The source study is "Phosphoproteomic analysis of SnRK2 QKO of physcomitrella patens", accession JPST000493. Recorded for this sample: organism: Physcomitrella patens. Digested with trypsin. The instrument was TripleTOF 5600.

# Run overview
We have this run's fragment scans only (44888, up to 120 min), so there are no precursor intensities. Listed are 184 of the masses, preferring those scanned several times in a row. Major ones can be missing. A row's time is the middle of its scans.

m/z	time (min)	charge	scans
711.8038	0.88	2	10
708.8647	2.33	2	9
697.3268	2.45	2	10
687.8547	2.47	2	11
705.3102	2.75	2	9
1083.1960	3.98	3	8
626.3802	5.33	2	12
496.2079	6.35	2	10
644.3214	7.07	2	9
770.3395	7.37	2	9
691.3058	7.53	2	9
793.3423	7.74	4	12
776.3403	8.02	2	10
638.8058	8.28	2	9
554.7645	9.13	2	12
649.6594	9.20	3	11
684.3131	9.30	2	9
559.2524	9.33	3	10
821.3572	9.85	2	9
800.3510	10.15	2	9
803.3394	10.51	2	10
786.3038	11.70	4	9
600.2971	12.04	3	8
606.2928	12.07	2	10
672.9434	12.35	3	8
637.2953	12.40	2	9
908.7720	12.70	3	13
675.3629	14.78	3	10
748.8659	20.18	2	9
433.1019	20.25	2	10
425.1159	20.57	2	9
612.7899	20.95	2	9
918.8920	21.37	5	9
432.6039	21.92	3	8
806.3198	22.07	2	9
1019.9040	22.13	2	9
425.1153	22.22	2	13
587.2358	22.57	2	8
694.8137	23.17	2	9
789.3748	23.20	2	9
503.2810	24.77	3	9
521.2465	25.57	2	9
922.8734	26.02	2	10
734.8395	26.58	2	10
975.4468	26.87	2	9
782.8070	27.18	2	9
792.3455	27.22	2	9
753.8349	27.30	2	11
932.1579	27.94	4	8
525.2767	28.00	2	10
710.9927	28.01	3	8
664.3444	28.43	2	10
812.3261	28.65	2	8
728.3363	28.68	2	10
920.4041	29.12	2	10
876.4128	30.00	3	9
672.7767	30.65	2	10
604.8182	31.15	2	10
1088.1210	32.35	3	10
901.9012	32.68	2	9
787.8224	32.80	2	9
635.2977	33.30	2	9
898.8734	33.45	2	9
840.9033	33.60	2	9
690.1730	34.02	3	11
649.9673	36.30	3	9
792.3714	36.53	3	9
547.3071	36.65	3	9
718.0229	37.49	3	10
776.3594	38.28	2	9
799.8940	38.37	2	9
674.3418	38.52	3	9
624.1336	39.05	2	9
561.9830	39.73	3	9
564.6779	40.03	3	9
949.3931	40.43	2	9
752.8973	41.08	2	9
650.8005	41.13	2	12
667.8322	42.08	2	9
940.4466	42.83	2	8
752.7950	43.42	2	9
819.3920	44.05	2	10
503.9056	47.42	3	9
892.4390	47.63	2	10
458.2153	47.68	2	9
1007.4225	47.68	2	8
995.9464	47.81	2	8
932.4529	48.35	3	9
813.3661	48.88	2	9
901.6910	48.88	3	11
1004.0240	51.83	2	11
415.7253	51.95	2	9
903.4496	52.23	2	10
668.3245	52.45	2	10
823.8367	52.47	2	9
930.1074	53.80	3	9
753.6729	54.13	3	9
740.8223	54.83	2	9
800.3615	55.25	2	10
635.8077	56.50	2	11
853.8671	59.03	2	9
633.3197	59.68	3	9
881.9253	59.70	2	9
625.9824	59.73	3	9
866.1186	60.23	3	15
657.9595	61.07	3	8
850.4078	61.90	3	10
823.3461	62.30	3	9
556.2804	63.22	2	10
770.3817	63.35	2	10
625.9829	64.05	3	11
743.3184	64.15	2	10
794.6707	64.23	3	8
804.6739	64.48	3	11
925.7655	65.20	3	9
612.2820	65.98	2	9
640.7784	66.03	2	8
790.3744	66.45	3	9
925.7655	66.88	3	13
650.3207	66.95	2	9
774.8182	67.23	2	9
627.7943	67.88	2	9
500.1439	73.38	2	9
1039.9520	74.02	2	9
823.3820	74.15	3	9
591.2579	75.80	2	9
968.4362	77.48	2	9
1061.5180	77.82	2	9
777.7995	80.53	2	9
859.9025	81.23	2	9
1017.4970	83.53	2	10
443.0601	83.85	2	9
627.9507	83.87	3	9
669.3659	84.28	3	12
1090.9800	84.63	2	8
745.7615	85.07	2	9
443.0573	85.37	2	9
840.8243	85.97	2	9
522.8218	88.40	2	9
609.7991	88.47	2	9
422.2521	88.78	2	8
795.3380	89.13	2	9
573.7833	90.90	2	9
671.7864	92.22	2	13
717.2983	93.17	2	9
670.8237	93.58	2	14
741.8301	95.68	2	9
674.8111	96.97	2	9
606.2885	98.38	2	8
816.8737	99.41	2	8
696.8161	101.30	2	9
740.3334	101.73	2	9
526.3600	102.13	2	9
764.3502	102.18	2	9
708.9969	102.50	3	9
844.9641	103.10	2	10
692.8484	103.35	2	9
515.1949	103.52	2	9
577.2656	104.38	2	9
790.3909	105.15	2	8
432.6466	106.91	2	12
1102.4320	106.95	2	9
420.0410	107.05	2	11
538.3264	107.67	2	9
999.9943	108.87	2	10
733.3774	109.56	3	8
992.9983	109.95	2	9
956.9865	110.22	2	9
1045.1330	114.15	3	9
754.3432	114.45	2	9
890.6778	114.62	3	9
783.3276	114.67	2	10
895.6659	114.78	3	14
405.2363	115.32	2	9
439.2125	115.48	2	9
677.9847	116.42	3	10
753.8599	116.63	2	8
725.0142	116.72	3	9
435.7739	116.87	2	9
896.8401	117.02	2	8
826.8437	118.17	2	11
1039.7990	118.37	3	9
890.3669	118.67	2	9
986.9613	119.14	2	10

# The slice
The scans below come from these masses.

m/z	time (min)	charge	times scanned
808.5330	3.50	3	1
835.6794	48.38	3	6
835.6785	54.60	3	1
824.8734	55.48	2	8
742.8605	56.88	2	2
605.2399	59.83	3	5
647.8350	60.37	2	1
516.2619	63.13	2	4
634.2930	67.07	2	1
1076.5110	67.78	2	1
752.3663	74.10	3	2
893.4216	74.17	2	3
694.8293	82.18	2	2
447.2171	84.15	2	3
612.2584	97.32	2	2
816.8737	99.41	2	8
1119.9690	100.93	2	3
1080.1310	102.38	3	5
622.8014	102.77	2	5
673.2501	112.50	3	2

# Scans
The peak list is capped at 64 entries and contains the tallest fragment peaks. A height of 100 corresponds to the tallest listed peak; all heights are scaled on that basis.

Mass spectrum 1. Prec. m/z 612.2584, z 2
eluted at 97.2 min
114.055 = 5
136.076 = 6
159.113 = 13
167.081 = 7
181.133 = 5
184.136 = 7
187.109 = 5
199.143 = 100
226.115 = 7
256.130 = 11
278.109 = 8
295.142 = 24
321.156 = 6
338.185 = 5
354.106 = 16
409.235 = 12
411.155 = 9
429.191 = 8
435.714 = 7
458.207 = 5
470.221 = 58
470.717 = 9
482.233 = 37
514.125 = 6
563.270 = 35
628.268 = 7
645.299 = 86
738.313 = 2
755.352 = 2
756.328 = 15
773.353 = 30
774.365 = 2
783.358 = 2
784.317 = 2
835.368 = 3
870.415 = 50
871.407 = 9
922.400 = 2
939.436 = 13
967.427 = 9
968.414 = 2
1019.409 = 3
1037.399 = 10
Ion assignments:
y2+: 338.185
y4+: 482.233
y5+: 645.299
y6+: 773.353
y7+: 870.415
y7++: 435.714
y8+: 1037.399
b2+: 187.109
b3+: 354.106
y2-NH3+: 321.156
y5-NH3+: 628.268
y6-H2O+: 755.352
y6-NH3+: 756.328
y8-H3PO4+: 939.436
y8-H2O+: 1019.409
y8-H3PO4++: 470.221
b3-H3PO4+: 256.130
a2+: 159.113
precursor-H3PO4++: 563.270
Y immonium: 136.076
Best hit: SVS(ph)PQYGSYR, confident, 99%

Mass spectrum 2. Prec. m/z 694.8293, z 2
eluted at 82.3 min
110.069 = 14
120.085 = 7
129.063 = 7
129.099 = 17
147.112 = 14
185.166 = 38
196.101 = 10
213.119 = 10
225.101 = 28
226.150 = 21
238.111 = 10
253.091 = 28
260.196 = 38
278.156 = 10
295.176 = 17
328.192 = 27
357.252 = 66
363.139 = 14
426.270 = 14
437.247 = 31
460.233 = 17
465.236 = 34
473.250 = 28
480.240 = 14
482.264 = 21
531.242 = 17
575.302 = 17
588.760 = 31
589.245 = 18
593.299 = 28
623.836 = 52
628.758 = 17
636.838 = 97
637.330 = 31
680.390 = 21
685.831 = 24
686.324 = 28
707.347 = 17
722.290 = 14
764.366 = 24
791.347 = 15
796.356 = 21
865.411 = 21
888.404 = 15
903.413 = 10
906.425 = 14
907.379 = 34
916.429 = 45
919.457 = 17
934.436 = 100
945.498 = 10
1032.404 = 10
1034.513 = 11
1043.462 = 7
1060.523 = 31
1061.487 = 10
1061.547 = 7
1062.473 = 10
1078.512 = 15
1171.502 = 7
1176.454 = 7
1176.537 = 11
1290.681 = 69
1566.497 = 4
Ion assignments:
y2+: 260.196
y3+: 357.252
y7+: 796.356
y9+: 1061.487
y9++: 531.242
y10++: 588.760
b3+: 328.192
b5+: 593.299
b6+: 707.347
b7+: 764.366
b8+: 865.411
b9+: 1032.404
y4-H3PO4+: 426.270
y8-H2O+: 906.425
y8-NH3+: 907.379
y9-H2O+: 1043.462
y10-H3PO4+: 1078.512
b5-H2O+: 575.302
b9-H3PO4+: 934.436
a2+: 185.166
precursor-H2O++: 685.831
precursor-NH3++: 686.324
internal DH: 253.091
H immonium: 110.069
Best hit: VIDHQNGTS(ph)PKL, confident, 98%

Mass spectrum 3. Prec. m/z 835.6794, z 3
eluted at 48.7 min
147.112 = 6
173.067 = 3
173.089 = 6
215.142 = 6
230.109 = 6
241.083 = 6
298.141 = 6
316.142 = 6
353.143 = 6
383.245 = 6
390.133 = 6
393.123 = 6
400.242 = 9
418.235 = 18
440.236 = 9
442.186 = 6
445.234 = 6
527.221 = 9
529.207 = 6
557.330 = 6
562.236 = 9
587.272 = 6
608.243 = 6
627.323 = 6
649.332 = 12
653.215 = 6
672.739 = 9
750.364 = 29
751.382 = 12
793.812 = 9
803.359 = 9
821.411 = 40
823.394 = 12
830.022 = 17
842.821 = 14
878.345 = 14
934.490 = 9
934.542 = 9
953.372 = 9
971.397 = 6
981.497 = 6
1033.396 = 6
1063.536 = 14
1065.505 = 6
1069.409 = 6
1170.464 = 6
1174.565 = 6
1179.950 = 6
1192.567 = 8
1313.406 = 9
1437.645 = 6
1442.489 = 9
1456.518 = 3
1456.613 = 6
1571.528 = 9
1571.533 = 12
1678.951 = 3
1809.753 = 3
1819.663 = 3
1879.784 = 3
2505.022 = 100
Ion assignments:
y1+: 147.112
y5+: 649.332
y6+: 750.364
y7+: 821.411
y8+: 934.490
y9+: 1063.536
y10+: 1192.567
b12+: 1442.489
b13+: 1571.533
b14++: 842.821
b15++: 878.345
b20++: 1179.950
y10-H2O+: 1174.565
b4-H3PO4+: 383.245
b9-H3PO4+: 971.397
b11-H3PO4++: 608.243
b14-H3PO4++: 793.812
precursor+: 2505.022
internal MEE: 390.133
Best hit: KKGS(ph)DEDNDDEEELATMEELK, fairly confident, 90%

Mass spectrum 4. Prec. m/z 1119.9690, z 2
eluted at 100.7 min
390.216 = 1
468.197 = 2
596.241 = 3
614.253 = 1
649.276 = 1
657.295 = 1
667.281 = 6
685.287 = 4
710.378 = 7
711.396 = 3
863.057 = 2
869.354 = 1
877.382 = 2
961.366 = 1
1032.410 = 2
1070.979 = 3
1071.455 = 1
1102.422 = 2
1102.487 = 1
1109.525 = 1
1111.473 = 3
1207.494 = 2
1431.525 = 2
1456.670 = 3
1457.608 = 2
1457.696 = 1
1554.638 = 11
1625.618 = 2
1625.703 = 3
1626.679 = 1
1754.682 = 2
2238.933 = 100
Ion assignments:
y8+: 710.378
y9+: 877.382
y13+: 1207.494
y15+: 1457.608
y16+: 1554.638
y17+: 1625.703
b9+: 614.253
b10+: 685.287
y13-H3PO4+: 1109.525
y16-H3PO4+: 1456.670
b9-H2O+: 596.241
b10-H2O+: 667.281
b14-H2O+: 1071.455
a10+: 657.295
precursor-H3PO4++: 1070.979
precursor-NH3++: 1111.473
precursor+: 2238.933
Best hit: GGAGGGEGAAPSYGGTDS(ph)PPSGAGPK, tentative, 60%

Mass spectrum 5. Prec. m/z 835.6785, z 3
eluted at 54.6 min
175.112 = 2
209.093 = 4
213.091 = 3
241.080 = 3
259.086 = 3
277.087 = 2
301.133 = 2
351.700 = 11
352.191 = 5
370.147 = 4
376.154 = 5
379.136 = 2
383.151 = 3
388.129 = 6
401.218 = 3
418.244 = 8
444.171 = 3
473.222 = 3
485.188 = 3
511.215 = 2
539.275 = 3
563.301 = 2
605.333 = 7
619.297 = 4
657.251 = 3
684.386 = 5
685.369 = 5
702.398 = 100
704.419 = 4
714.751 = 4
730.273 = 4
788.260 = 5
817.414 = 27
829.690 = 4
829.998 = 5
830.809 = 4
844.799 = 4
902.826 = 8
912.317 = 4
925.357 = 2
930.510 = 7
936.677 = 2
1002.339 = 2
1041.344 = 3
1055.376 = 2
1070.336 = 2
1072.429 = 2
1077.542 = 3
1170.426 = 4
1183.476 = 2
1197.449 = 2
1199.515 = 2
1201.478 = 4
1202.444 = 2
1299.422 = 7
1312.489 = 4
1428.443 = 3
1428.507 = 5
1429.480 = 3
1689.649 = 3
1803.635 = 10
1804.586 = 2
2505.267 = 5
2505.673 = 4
Ion assignments:
y5+: 605.333
y6+: 702.398
y6++: 351.700
y7+: 817.414
y8+: 930.510
y9+: 1077.542
y9++: 539.275
b7+: 912.317
b8+: 1041.344
b10+: 1299.422
b11+: 1428.507
b11++: 714.751
b12++: 788.260
b13++: 844.799
b14+: 1803.635
y6-H2O+: 684.386
y6-NH3+: 685.369
b9-H3PO4+: 1072.429
b10-H3PO4+: 1201.478
precursor-H2O+++: 829.690
precursor-NH3+++: 829.998
internal EM(ox): 277.087
internal M(ox)ID: 376.154
Best hit: LSS(ph)YHDEEEEEM(ox)IDPPSFVR, doubtful, 35%; LS(ph)SYHDEEEEEM(ox)IDPPSFVR, doubtful, 30%; LSSY(ph)HDEEEEEM(ox)IDPPSFVR, doubtful, 25%

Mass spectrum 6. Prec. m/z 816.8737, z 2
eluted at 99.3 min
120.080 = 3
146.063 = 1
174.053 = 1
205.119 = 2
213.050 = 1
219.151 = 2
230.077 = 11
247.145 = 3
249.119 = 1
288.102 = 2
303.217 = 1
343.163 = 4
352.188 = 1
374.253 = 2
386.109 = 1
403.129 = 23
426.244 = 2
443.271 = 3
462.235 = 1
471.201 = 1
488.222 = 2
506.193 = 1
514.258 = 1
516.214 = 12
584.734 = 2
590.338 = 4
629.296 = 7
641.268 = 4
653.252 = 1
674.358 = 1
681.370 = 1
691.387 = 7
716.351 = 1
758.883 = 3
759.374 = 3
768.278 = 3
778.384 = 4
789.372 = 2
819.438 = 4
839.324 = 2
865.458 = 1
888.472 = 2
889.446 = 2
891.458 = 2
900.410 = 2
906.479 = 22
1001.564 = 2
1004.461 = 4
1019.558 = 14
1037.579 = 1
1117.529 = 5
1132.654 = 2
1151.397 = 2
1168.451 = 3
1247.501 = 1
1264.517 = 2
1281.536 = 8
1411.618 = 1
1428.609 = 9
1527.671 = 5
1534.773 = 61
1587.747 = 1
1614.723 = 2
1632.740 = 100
Ion assignments:
y2+: 303.217
y3+: 374.253
y6+: 789.372
y8+: 1004.461
y9+: 1117.529
b2+: 288.102
b3+: 403.129
b4+: 516.214
b5+: 629.296
y4-H3PO4+: 443.271
y5-H3PO4+: 590.338
y6-H3PO4+: 691.387
y7-H3PO4+: 819.438
y7-NH3+: 900.410
y8-H3PO4+: 906.479
y9-H3PO4+: 1019.558
y10-H3PO4+: 1132.654
y12-H3PO4++: 681.370
b3-NH3+: 386.109
a1+: 146.063
a4+: 488.222
internal NDL: 343.163
F immonium: 120.080
Best hit: (ac)-MNDLLSQTFS(ph)ARK, confident, 98%

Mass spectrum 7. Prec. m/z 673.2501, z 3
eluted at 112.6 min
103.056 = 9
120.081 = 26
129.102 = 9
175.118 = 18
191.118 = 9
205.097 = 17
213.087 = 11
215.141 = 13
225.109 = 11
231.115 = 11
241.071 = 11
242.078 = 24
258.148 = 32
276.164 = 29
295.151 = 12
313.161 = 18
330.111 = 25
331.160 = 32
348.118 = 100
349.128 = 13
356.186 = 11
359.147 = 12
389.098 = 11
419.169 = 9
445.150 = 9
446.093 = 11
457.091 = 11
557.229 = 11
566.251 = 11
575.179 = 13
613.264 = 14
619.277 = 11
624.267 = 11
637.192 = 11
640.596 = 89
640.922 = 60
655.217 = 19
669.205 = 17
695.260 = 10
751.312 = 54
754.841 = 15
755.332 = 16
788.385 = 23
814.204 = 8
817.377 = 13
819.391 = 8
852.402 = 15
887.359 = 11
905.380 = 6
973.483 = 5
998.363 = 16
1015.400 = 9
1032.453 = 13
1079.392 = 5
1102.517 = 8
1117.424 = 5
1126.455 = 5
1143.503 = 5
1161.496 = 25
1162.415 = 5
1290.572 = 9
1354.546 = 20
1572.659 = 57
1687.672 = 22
Ion assignments:
y7+: 852.402
y10++: 613.264
y11+: 1354.546
y12++: 751.312
y13+: 1572.659
y14+: 1687.672
b3+: 446.093
y1-H2O+: 129.102
y2-H2O+: 258.148
b3-H3PO4+: 348.118
b6-H3PO4+: 695.260
precursor-H3PO4+++: 640.596
internal DM(ox)R: 419.169
F immonium: 120.081
Best hit: S(ph)YDAFEEEDM(ox)RGSEEK, fairly confident, 90%

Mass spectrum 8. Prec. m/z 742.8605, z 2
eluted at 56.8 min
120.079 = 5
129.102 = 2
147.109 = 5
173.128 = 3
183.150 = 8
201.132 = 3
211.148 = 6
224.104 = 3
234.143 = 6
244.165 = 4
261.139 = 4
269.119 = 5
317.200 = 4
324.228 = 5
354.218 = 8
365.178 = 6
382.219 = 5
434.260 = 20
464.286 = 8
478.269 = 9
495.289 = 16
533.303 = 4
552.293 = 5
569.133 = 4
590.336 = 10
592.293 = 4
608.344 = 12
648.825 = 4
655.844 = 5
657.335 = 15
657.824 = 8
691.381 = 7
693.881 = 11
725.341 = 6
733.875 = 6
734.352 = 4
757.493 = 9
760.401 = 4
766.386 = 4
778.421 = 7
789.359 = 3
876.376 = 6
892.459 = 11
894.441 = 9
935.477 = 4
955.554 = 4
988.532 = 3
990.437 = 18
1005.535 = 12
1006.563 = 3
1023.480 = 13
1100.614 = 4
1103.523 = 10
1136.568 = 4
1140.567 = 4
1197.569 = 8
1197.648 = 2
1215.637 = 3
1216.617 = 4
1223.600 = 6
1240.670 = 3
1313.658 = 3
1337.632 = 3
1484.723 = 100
Ion assignments:
y4+: 464.286
y7+: 789.359
y8+: 876.376
y9+: 990.437
y10+: 1103.523
y11+: 1216.617
y12+: 1313.658
y12++: 657.335
b3+: 269.119
b5+: 495.289
y1-H2O+: 129.102
y5-H3PO4+: 533.303
y6-H3PO4+: 590.336
y7-H3PO4+: 691.381
y8-H3PO4+: 778.421
y9-H3PO4+: 892.459
y10-H3PO4+: 1005.535
y12-H3PO4++: 608.344
y12-NH3++: 648.825
b4-NH3+: 365.178
b5-NH3+: 478.269
precursor-H3PO4++: 693.881
precursor-NH3++: 734.352
precursor+: 1484.723
internal PLL: 324.228
F immonium: 120.079
Best hit: GNPLLNSTGS(ph)FAVK, fairly confident, 95%
Probably co-isolated: FNSLEQVDEFTR (2+), giving y7+ 894.441, y8+ 1023.480, y9+ 1136.568, y10+ 1223.600, y11+ 1337.632

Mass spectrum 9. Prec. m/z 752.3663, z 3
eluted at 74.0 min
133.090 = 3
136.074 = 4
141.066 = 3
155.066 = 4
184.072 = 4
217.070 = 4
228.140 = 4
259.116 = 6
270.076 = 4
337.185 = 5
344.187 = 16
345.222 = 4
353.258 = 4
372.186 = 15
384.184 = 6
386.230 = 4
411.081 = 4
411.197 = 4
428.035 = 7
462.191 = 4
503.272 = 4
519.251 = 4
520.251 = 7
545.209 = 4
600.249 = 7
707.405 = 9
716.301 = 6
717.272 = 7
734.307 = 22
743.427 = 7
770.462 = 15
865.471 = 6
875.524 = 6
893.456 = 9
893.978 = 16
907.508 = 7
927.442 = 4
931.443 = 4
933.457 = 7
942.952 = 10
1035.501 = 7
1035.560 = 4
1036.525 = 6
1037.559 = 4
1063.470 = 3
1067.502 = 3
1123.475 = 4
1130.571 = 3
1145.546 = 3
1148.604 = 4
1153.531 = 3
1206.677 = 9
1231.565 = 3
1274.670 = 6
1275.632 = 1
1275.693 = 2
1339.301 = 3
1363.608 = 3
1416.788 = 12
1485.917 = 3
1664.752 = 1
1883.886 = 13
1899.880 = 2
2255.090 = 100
Ion assignments:
y3+: 345.222
y9+: 907.508
y14+: 1416.788
y19+: 1883.886
b5+: 372.186
y19-H3PO4++: 893.456
y19-H2O++: 933.457
b3-H2O+: 184.072
b6-H2O+: 411.197
b16-H2O++: 734.307
Best hit: SGGGLGGADS(ph)PLGLEHGGTPLGIR, fairly confident, 85%

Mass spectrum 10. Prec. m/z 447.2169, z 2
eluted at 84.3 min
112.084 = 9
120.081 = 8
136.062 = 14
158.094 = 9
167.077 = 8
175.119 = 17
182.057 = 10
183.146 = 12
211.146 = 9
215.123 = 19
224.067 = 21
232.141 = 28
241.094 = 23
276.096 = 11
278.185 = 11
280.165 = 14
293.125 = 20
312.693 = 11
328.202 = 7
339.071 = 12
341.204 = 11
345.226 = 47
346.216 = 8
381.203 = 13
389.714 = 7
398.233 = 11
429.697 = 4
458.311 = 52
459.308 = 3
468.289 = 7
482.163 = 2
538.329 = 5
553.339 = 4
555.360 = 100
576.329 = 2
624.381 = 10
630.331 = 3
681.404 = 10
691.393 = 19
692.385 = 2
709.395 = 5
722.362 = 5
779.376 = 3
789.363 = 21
Ion assignments:
y1+: 175.119
y2+: 232.141
y3+: 345.226
y4+: 458.311
y5+: 555.360
y5++: 278.185
y6+: 722.362
y7+: 779.376
b3+: 339.071
y1-NH3+: 158.094
y3-NH3+: 328.202
y6-H3PO4+: 624.381
y6-H3PO4++: 312.693
y7-H3PO4+: 681.404
y7-H3PO4++: 341.204
b3-H3PO4+: 241.094
precursor-H3PO4++: 398.233
internal PL: 211.146
Best hit: NGS(ph)PLLGR, fairly confident, 95%

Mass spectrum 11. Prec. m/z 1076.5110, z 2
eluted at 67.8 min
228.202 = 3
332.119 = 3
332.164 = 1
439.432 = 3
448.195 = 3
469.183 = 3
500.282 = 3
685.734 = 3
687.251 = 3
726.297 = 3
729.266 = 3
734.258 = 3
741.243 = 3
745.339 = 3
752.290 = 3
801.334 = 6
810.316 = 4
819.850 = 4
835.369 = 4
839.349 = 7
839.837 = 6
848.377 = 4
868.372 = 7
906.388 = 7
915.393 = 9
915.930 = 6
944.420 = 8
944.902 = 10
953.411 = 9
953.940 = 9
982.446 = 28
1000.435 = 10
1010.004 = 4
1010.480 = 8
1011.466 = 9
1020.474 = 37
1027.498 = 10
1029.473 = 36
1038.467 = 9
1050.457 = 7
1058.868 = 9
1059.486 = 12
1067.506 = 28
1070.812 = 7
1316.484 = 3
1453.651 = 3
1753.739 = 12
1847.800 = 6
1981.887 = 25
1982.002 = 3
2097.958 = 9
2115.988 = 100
Ion assignments: none
Best hit: not identified

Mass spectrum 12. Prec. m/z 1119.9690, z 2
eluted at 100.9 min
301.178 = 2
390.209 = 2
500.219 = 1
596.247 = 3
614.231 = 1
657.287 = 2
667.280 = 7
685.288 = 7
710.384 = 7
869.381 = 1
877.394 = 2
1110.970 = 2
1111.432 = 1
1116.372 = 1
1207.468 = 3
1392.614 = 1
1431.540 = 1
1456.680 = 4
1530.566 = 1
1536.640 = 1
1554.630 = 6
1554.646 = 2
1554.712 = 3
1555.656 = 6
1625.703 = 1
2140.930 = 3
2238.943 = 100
Ion assignments:
y8+: 710.384
y9+: 877.394
y16+: 1554.646
y17+: 1625.703
b10+: 685.288
b12+: 869.381
y16-H3PO4+: 1456.680
y16-H2O+: 1536.640
b9-H2O+: 596.247
b10-H2O+: 667.280
precursor-H2O++: 1110.970
precursor+: 2238.943
Best hit: GGAGGGEGAAPSYGGTDS(ph)PPSGAGPK, tentative, 60%

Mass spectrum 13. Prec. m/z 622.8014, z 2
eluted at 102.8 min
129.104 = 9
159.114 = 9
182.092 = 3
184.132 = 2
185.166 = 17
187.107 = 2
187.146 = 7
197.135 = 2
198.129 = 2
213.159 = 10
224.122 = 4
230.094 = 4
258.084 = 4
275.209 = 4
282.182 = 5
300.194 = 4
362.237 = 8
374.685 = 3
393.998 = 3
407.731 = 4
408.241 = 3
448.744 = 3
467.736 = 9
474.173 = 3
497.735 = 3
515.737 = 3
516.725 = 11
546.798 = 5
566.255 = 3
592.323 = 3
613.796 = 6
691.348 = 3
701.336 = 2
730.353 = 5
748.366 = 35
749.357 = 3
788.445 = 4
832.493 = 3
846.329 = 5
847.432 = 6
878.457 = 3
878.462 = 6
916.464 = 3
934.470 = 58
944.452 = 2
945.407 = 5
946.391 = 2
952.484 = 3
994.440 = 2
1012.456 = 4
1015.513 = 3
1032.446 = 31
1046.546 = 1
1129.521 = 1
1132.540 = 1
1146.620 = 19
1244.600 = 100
Ion assignments:
y2+: 275.209
y3+: 362.237
y7+: 846.329
y8+: 945.407
y9+: 1032.446
y9++: 516.725
y10++: 566.255
b2+: 213.159
b3+: 300.194
y6-H3PO4+: 691.348
y7-H3PO4+: 748.366
y7-H3PO4++: 374.685
y8-H3PO4+: 847.432
y9-H3PO4+: 934.470
y9-H3PO4++: 467.736
b3-H2O+: 282.182
a2+: 185.166
precursor-H2O++: 613.796
precursor+: 1244.600
internal VS-CO: 159.114
internal VS: 187.107
Best hit: LVSVGS(ph)MESKK, fairly confident, 95%; LVSVGSMES(ph)KK, doubtful, 5%

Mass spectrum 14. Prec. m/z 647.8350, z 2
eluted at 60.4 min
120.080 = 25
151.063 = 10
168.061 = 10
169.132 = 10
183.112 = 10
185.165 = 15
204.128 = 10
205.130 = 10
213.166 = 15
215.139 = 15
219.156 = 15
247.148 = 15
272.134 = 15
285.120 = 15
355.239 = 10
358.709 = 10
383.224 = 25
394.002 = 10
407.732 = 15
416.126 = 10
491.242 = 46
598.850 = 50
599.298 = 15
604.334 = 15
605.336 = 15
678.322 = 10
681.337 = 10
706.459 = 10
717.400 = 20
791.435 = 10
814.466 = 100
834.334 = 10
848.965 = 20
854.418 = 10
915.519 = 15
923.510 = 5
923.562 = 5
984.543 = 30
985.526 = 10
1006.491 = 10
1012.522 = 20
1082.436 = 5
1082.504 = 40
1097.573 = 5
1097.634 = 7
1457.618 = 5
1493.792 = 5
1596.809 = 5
Ion assignments:
y5+: 491.242
y6+: 604.334
y7+: 717.400
y8+: 814.466
y8++: 407.732
y9+: 915.519
y10+: 1082.504
b9+: 1006.491
y10-H3PO4+: 984.543
y11-H3PO4+: 1097.634
b4-H3PO4+: 383.224
b7-H3PO4+: 706.459
a2+: 185.165
precursor-H3PO4++: 598.850
Best hit: VLS(ph)TPLLSDAAK, fairly confident, 85%; VLST(ph)PLLSDAAK, doubtful, 15%

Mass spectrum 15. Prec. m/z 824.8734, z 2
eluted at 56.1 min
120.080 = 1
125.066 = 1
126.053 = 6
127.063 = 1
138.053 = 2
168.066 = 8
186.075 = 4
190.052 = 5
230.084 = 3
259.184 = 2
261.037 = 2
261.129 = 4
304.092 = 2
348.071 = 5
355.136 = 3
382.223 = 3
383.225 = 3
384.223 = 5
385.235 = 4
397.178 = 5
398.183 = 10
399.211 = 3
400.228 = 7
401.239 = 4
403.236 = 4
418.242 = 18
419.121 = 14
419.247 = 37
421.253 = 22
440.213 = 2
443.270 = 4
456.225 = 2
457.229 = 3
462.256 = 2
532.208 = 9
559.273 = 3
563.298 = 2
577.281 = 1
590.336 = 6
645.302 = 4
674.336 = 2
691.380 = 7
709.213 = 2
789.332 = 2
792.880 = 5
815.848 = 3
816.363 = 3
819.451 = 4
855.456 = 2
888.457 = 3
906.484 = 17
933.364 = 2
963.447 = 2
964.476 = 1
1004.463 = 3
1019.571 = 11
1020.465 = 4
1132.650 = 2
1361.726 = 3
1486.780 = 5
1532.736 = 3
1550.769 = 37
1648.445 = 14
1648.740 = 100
Compared with scan 6, the neutral mass is about 16.00 Da heavier. Shared peaks include scan 6's y8+. Shifted by that mass: scan 6's b3+ to 419.121, b4+ to 532.208, b5+ to 645.302.
Ion assignments:
y8+: 1004.463
y9++: 559.273
b1+: 190.052
b2+: 304.092
b3+: 419.121
b4+: 532.208
b5+: 645.302
y4-H3PO4+: 443.270
y5-H3PO4+: 590.336
y6-H3PO4+: 691.380
y7-H3PO4+: 819.451
y8-H3PO4+: 906.484
y9-H3PO4+: 1019.571
y10-H3PO4+: 1132.650
y12-H3PO4+: 1361.726
precursor-NH3++: 816.363
precursor+: 1648.740
F immonium: 120.080
Best hit: (ac)-M(ox)NDLLSQTFS(ph)ARK, confident, 98%

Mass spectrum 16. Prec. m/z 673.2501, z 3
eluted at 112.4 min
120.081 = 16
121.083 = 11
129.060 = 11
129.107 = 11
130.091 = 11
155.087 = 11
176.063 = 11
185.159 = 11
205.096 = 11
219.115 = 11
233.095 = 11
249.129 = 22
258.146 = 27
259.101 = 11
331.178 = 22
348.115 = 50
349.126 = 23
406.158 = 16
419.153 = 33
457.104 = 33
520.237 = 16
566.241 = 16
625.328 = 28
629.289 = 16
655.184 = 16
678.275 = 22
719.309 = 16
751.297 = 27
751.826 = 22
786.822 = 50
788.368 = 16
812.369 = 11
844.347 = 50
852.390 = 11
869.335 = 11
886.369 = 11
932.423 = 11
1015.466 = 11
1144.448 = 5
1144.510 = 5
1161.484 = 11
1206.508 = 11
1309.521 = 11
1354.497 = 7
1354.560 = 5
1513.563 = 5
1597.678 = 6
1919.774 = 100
Same precursor as scan 7 and at about the same time. Shared peaks include scan 7's y7+, y11+ and y12++.
Ion assignments:
y7+: 852.390
y11+: 1354.560
y12++: 751.297
y13++: 786.822
y14++: 844.347
y2-H2O+: 258.146
y12-CH4SO++: 719.309
b2-H3PO4+: 233.095
b3-H3PO4+: 348.115
b4-H3PO4+: 419.153
F immonium: 120.081
Best hit: S(ph)YDAFEEEDM(ox)RGSEEK, fairly confident, 90%

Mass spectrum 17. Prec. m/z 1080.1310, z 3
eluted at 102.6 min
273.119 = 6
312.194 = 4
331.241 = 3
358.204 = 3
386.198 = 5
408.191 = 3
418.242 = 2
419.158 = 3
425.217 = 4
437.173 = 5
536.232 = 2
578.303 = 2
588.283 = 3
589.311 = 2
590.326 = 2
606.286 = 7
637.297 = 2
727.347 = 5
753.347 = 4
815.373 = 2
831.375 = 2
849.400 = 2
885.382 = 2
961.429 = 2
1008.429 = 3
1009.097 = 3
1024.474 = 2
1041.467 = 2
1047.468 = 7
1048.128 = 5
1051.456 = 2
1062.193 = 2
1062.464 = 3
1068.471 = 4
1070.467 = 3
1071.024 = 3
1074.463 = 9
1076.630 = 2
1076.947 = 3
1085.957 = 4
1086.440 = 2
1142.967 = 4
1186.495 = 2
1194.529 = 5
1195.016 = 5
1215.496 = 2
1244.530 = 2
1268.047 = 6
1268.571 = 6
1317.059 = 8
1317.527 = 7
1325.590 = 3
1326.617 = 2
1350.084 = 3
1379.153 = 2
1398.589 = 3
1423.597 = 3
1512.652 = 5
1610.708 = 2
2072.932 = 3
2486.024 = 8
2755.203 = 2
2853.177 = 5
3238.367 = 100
Ion assignments:
y5+: 589.311
y8+: 961.429
y12+: 1423.597
y19++: 1085.957
y20++: 1142.967
y21++: 1186.495
y23+: 2486.024
y24++: 1317.059
y25++: 1398.589
y26+: 2853.177
y28+++: 1008.429
b3+: 273.119
b4+: 386.198
b6+: 606.286
b7+: 753.347
b11+: 1068.471
b15+: 1512.652
y7-NH3+: 815.373
y7-NH3++: 408.191
y11-H3PO4+: 1268.571
y12-H3PO4+: 1325.590
y19-H3PO4+: 2072.932
y19-H2O++: 1076.947
y23-H3PO4++: 1194.529
y24-H3PO4++: 1268.047
y26-H3PO4+: 2755.203
b5-H2O+: 425.217
b6-H2O+: 588.283
b9-H2O+: 849.400
b11-NH3+: 1051.456
precursor-H3PO4+++: 1047.468
precursor-NH3+++: 1074.463
precursor+: 3238.367
Best hit: SQGLGYFGGSNPFEAATMGS(ph)THEQDEEALK, tentative, 45%; SQGLGYFGGSNPFEAATMGST(ph)HEQDEEALK, tentative, 40%

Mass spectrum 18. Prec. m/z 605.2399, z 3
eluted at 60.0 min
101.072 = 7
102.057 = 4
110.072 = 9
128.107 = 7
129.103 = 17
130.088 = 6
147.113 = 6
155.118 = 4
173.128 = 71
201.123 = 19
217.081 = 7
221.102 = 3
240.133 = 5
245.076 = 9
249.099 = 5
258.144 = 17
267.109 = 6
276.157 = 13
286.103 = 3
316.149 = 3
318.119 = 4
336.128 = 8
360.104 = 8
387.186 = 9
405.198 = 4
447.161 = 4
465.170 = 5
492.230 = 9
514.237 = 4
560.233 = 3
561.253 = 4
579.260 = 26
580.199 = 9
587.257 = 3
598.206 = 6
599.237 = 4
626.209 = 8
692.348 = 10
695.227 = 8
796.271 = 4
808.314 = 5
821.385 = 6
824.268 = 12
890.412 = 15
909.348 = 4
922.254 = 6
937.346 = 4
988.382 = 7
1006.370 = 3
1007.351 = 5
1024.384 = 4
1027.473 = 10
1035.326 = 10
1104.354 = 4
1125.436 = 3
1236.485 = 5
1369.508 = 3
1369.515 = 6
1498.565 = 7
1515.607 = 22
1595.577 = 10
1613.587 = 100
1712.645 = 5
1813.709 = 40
Ion assignments:
y1+: 147.113
y2+: 276.157
y3+: 405.198
y4+: 492.230
y5+: 579.260
y6+: 692.348
y7+: 821.385
y8+: 988.382
y9+: 1125.436
y11+: 1369.515
y12+: 1498.565
y13+: 1613.587
y14+: 1712.645
b2+: 201.123
b3+: 316.149
y1-H2O+: 129.103
y1-NH3+: 130.088
y2-H2O+: 258.144
y3-H2O+: 387.186
y5-H2O+: 561.253
y8-H3PO4+: 890.412
y9-H3PO4+: 1027.473
y9-H3PO4++: 514.237
y10-H2O+: 1236.485
y13-H3PO4+: 1515.607
y13-H2O+: 1595.577
b7-H2O+: 808.314
b9-H3PO4+: 1024.384
b9-H2O+: 1104.354
a2+: 173.128
precursor-H2O+++: 599.237
precursor+: 1813.709
internal SE: 217.081
internal DE: 245.076
internal EH-H2O: 249.099
internal EH: 267.109
internal DED: 360.104
H immonium: 110.072
Best hit: TVDEDEHS(ph)EISSEEK, confident, 99%

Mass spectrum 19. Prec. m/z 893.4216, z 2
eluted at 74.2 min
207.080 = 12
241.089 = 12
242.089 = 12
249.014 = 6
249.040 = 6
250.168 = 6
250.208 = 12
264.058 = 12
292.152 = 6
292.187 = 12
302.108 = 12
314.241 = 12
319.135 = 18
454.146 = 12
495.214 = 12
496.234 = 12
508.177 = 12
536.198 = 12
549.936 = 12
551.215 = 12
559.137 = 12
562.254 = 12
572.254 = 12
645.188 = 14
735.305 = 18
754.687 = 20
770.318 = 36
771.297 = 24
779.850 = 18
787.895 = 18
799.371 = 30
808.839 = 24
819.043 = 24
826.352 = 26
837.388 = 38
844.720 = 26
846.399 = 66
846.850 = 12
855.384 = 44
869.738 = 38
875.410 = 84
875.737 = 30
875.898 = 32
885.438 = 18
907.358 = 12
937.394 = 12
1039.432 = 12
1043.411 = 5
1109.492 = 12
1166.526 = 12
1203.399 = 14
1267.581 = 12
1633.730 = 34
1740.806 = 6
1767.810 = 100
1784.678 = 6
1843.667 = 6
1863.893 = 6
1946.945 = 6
Ion assignments: none
Best hit: none found

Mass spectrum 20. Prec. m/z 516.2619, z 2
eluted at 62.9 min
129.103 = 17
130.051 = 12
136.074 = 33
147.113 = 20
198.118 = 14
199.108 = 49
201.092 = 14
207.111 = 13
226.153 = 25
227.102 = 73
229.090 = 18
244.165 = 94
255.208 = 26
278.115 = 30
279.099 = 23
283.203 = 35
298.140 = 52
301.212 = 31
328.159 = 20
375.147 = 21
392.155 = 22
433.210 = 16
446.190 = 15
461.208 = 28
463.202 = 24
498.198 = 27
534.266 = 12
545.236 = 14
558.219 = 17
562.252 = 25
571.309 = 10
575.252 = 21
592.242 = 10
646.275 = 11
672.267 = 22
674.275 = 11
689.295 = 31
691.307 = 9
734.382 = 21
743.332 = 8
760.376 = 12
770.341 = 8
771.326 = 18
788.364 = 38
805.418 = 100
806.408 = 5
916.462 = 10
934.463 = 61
Ion assignments:
y1+: 147.113
y2+: 244.165
y8+: 805.418
y9+: 934.463
b2+: 227.102
b8+: 788.364
y1-H2O+: 129.103
y2-H2O+: 226.153
b8-H2O+: 770.341
b8-NH3+: 771.326
a2+: 199.108
internal VGNG: 328.159
Best hit: PEFSVGNGPK, tentative, 50%; EPFSVGNGPK, doubtful, 25%

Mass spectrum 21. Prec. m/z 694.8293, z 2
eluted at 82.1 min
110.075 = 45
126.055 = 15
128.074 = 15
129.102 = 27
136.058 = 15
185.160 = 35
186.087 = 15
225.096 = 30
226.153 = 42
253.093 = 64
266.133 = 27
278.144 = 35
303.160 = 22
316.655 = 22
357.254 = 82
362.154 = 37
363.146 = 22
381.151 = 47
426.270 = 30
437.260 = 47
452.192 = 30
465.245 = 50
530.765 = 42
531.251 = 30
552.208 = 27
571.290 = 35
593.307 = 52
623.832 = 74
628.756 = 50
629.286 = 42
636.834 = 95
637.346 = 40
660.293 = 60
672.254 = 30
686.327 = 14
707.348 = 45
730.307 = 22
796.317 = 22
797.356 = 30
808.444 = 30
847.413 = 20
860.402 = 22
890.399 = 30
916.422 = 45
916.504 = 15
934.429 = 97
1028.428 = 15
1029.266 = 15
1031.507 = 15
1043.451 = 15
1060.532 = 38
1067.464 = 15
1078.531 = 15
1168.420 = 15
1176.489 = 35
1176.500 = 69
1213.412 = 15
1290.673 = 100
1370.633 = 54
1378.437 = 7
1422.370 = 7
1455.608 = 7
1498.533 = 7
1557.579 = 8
Same precursor as scan 2 and at about the same time. The peaks in common include scan 2's b5+, b6+, y3+ and y9++.
Ion assignments:
y3+: 357.254
y9++: 531.251
y10+: 1176.500
b4+: 465.245
b5+: 593.307
b6+: 707.348
b11++: 629.286
y4-H3PO4+: 426.270
y9-H2O+: 1043.451
y10-H3PO4+: 1078.531
b8-H2O+: 847.413
b9-H3PO4+: 934.429
b10-H3PO4+: 1031.507
precursor-NH3++: 686.327
internal DHQ: 381.151
Best hit: VIDHQNGTS(ph)PKL, fairly confident, 90%; VIDHQNGT(ph)SPKL, doubtful, 10%

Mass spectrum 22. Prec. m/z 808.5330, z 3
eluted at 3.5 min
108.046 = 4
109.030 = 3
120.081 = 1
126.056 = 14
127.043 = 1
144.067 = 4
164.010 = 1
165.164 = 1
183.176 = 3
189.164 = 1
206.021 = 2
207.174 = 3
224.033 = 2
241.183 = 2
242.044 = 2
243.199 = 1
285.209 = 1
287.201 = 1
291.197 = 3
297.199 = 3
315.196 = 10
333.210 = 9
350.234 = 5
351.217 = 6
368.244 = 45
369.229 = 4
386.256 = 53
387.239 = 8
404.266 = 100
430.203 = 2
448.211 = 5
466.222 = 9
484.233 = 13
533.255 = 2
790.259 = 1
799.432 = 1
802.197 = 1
Ion assignments: none
Best hit: none found

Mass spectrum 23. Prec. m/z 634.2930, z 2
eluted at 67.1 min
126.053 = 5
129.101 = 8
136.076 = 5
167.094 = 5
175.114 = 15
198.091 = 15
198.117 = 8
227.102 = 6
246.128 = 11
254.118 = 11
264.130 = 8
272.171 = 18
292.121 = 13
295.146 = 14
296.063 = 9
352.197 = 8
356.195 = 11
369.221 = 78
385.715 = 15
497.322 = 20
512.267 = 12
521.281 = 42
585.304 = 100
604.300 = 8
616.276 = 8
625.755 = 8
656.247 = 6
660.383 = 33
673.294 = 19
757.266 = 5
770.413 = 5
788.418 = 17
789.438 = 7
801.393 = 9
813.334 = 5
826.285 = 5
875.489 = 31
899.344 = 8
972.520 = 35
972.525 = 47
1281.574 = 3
Ion assignments:
y2+: 272.171
y3+: 369.221
y4+: 497.322
y5+: 660.383
y7+: 875.489
y8+: 972.525
b3+: 296.063
y3-NH3+: 352.197
y9-H3PO4++: 521.281
b3-H3PO4+: 198.091
b4-H3PO4+: 295.146
b7-H3PO4+: 673.294
b8-H3PO4+: 801.393
precursor-H3PO4++: 585.304
Y immonium: 136.076
Best hit: GAS(ph)PSQYKPPR, confident, 99%

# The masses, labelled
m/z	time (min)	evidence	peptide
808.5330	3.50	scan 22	unassigned
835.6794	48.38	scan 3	KKGS(ph)DEDNDDEEELATMEELK
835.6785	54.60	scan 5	LSS(ph)YHDEEEEEM(ox)IDPPSFVR (site uncertain)
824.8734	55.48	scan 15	(ac)-M(ox)NDLLSQTFS(ph)ARK
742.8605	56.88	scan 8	GNPLLNSTGS(ph)FAVK
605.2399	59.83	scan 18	TVDEDEHS(ph)EISSEEK
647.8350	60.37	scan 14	VLS(ph)TPLLSDAAK (site uncertain)
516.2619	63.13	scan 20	PEFSVGNGPK (uncertain)
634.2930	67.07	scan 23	GAS(ph)PSQYKPPR
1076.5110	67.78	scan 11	unassigned
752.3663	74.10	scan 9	SGGGLGGADS(ph)PLGLEHGGTPLGIR
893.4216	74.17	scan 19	unassigned
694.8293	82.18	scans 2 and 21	VIDHQNGTS(ph)PKL
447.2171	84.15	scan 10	NGS(ph)PLLGR
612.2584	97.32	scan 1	SVS(ph)PQYGSYR
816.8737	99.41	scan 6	(ac)-MNDLLSQTFS(ph)ARK
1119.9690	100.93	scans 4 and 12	GGAGGGEGAAPSYGGTDS(ph)PPSGAGPK (uncertain)
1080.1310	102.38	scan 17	SQGLGYFGGSNPFEAATMGS(ph)THEQDEEALK (site uncertain)
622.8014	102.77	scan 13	LVSVGS(ph)MESKK (site uncertain)
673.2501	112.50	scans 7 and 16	S(ph)YDAFEEEDM(ox)RGSEEK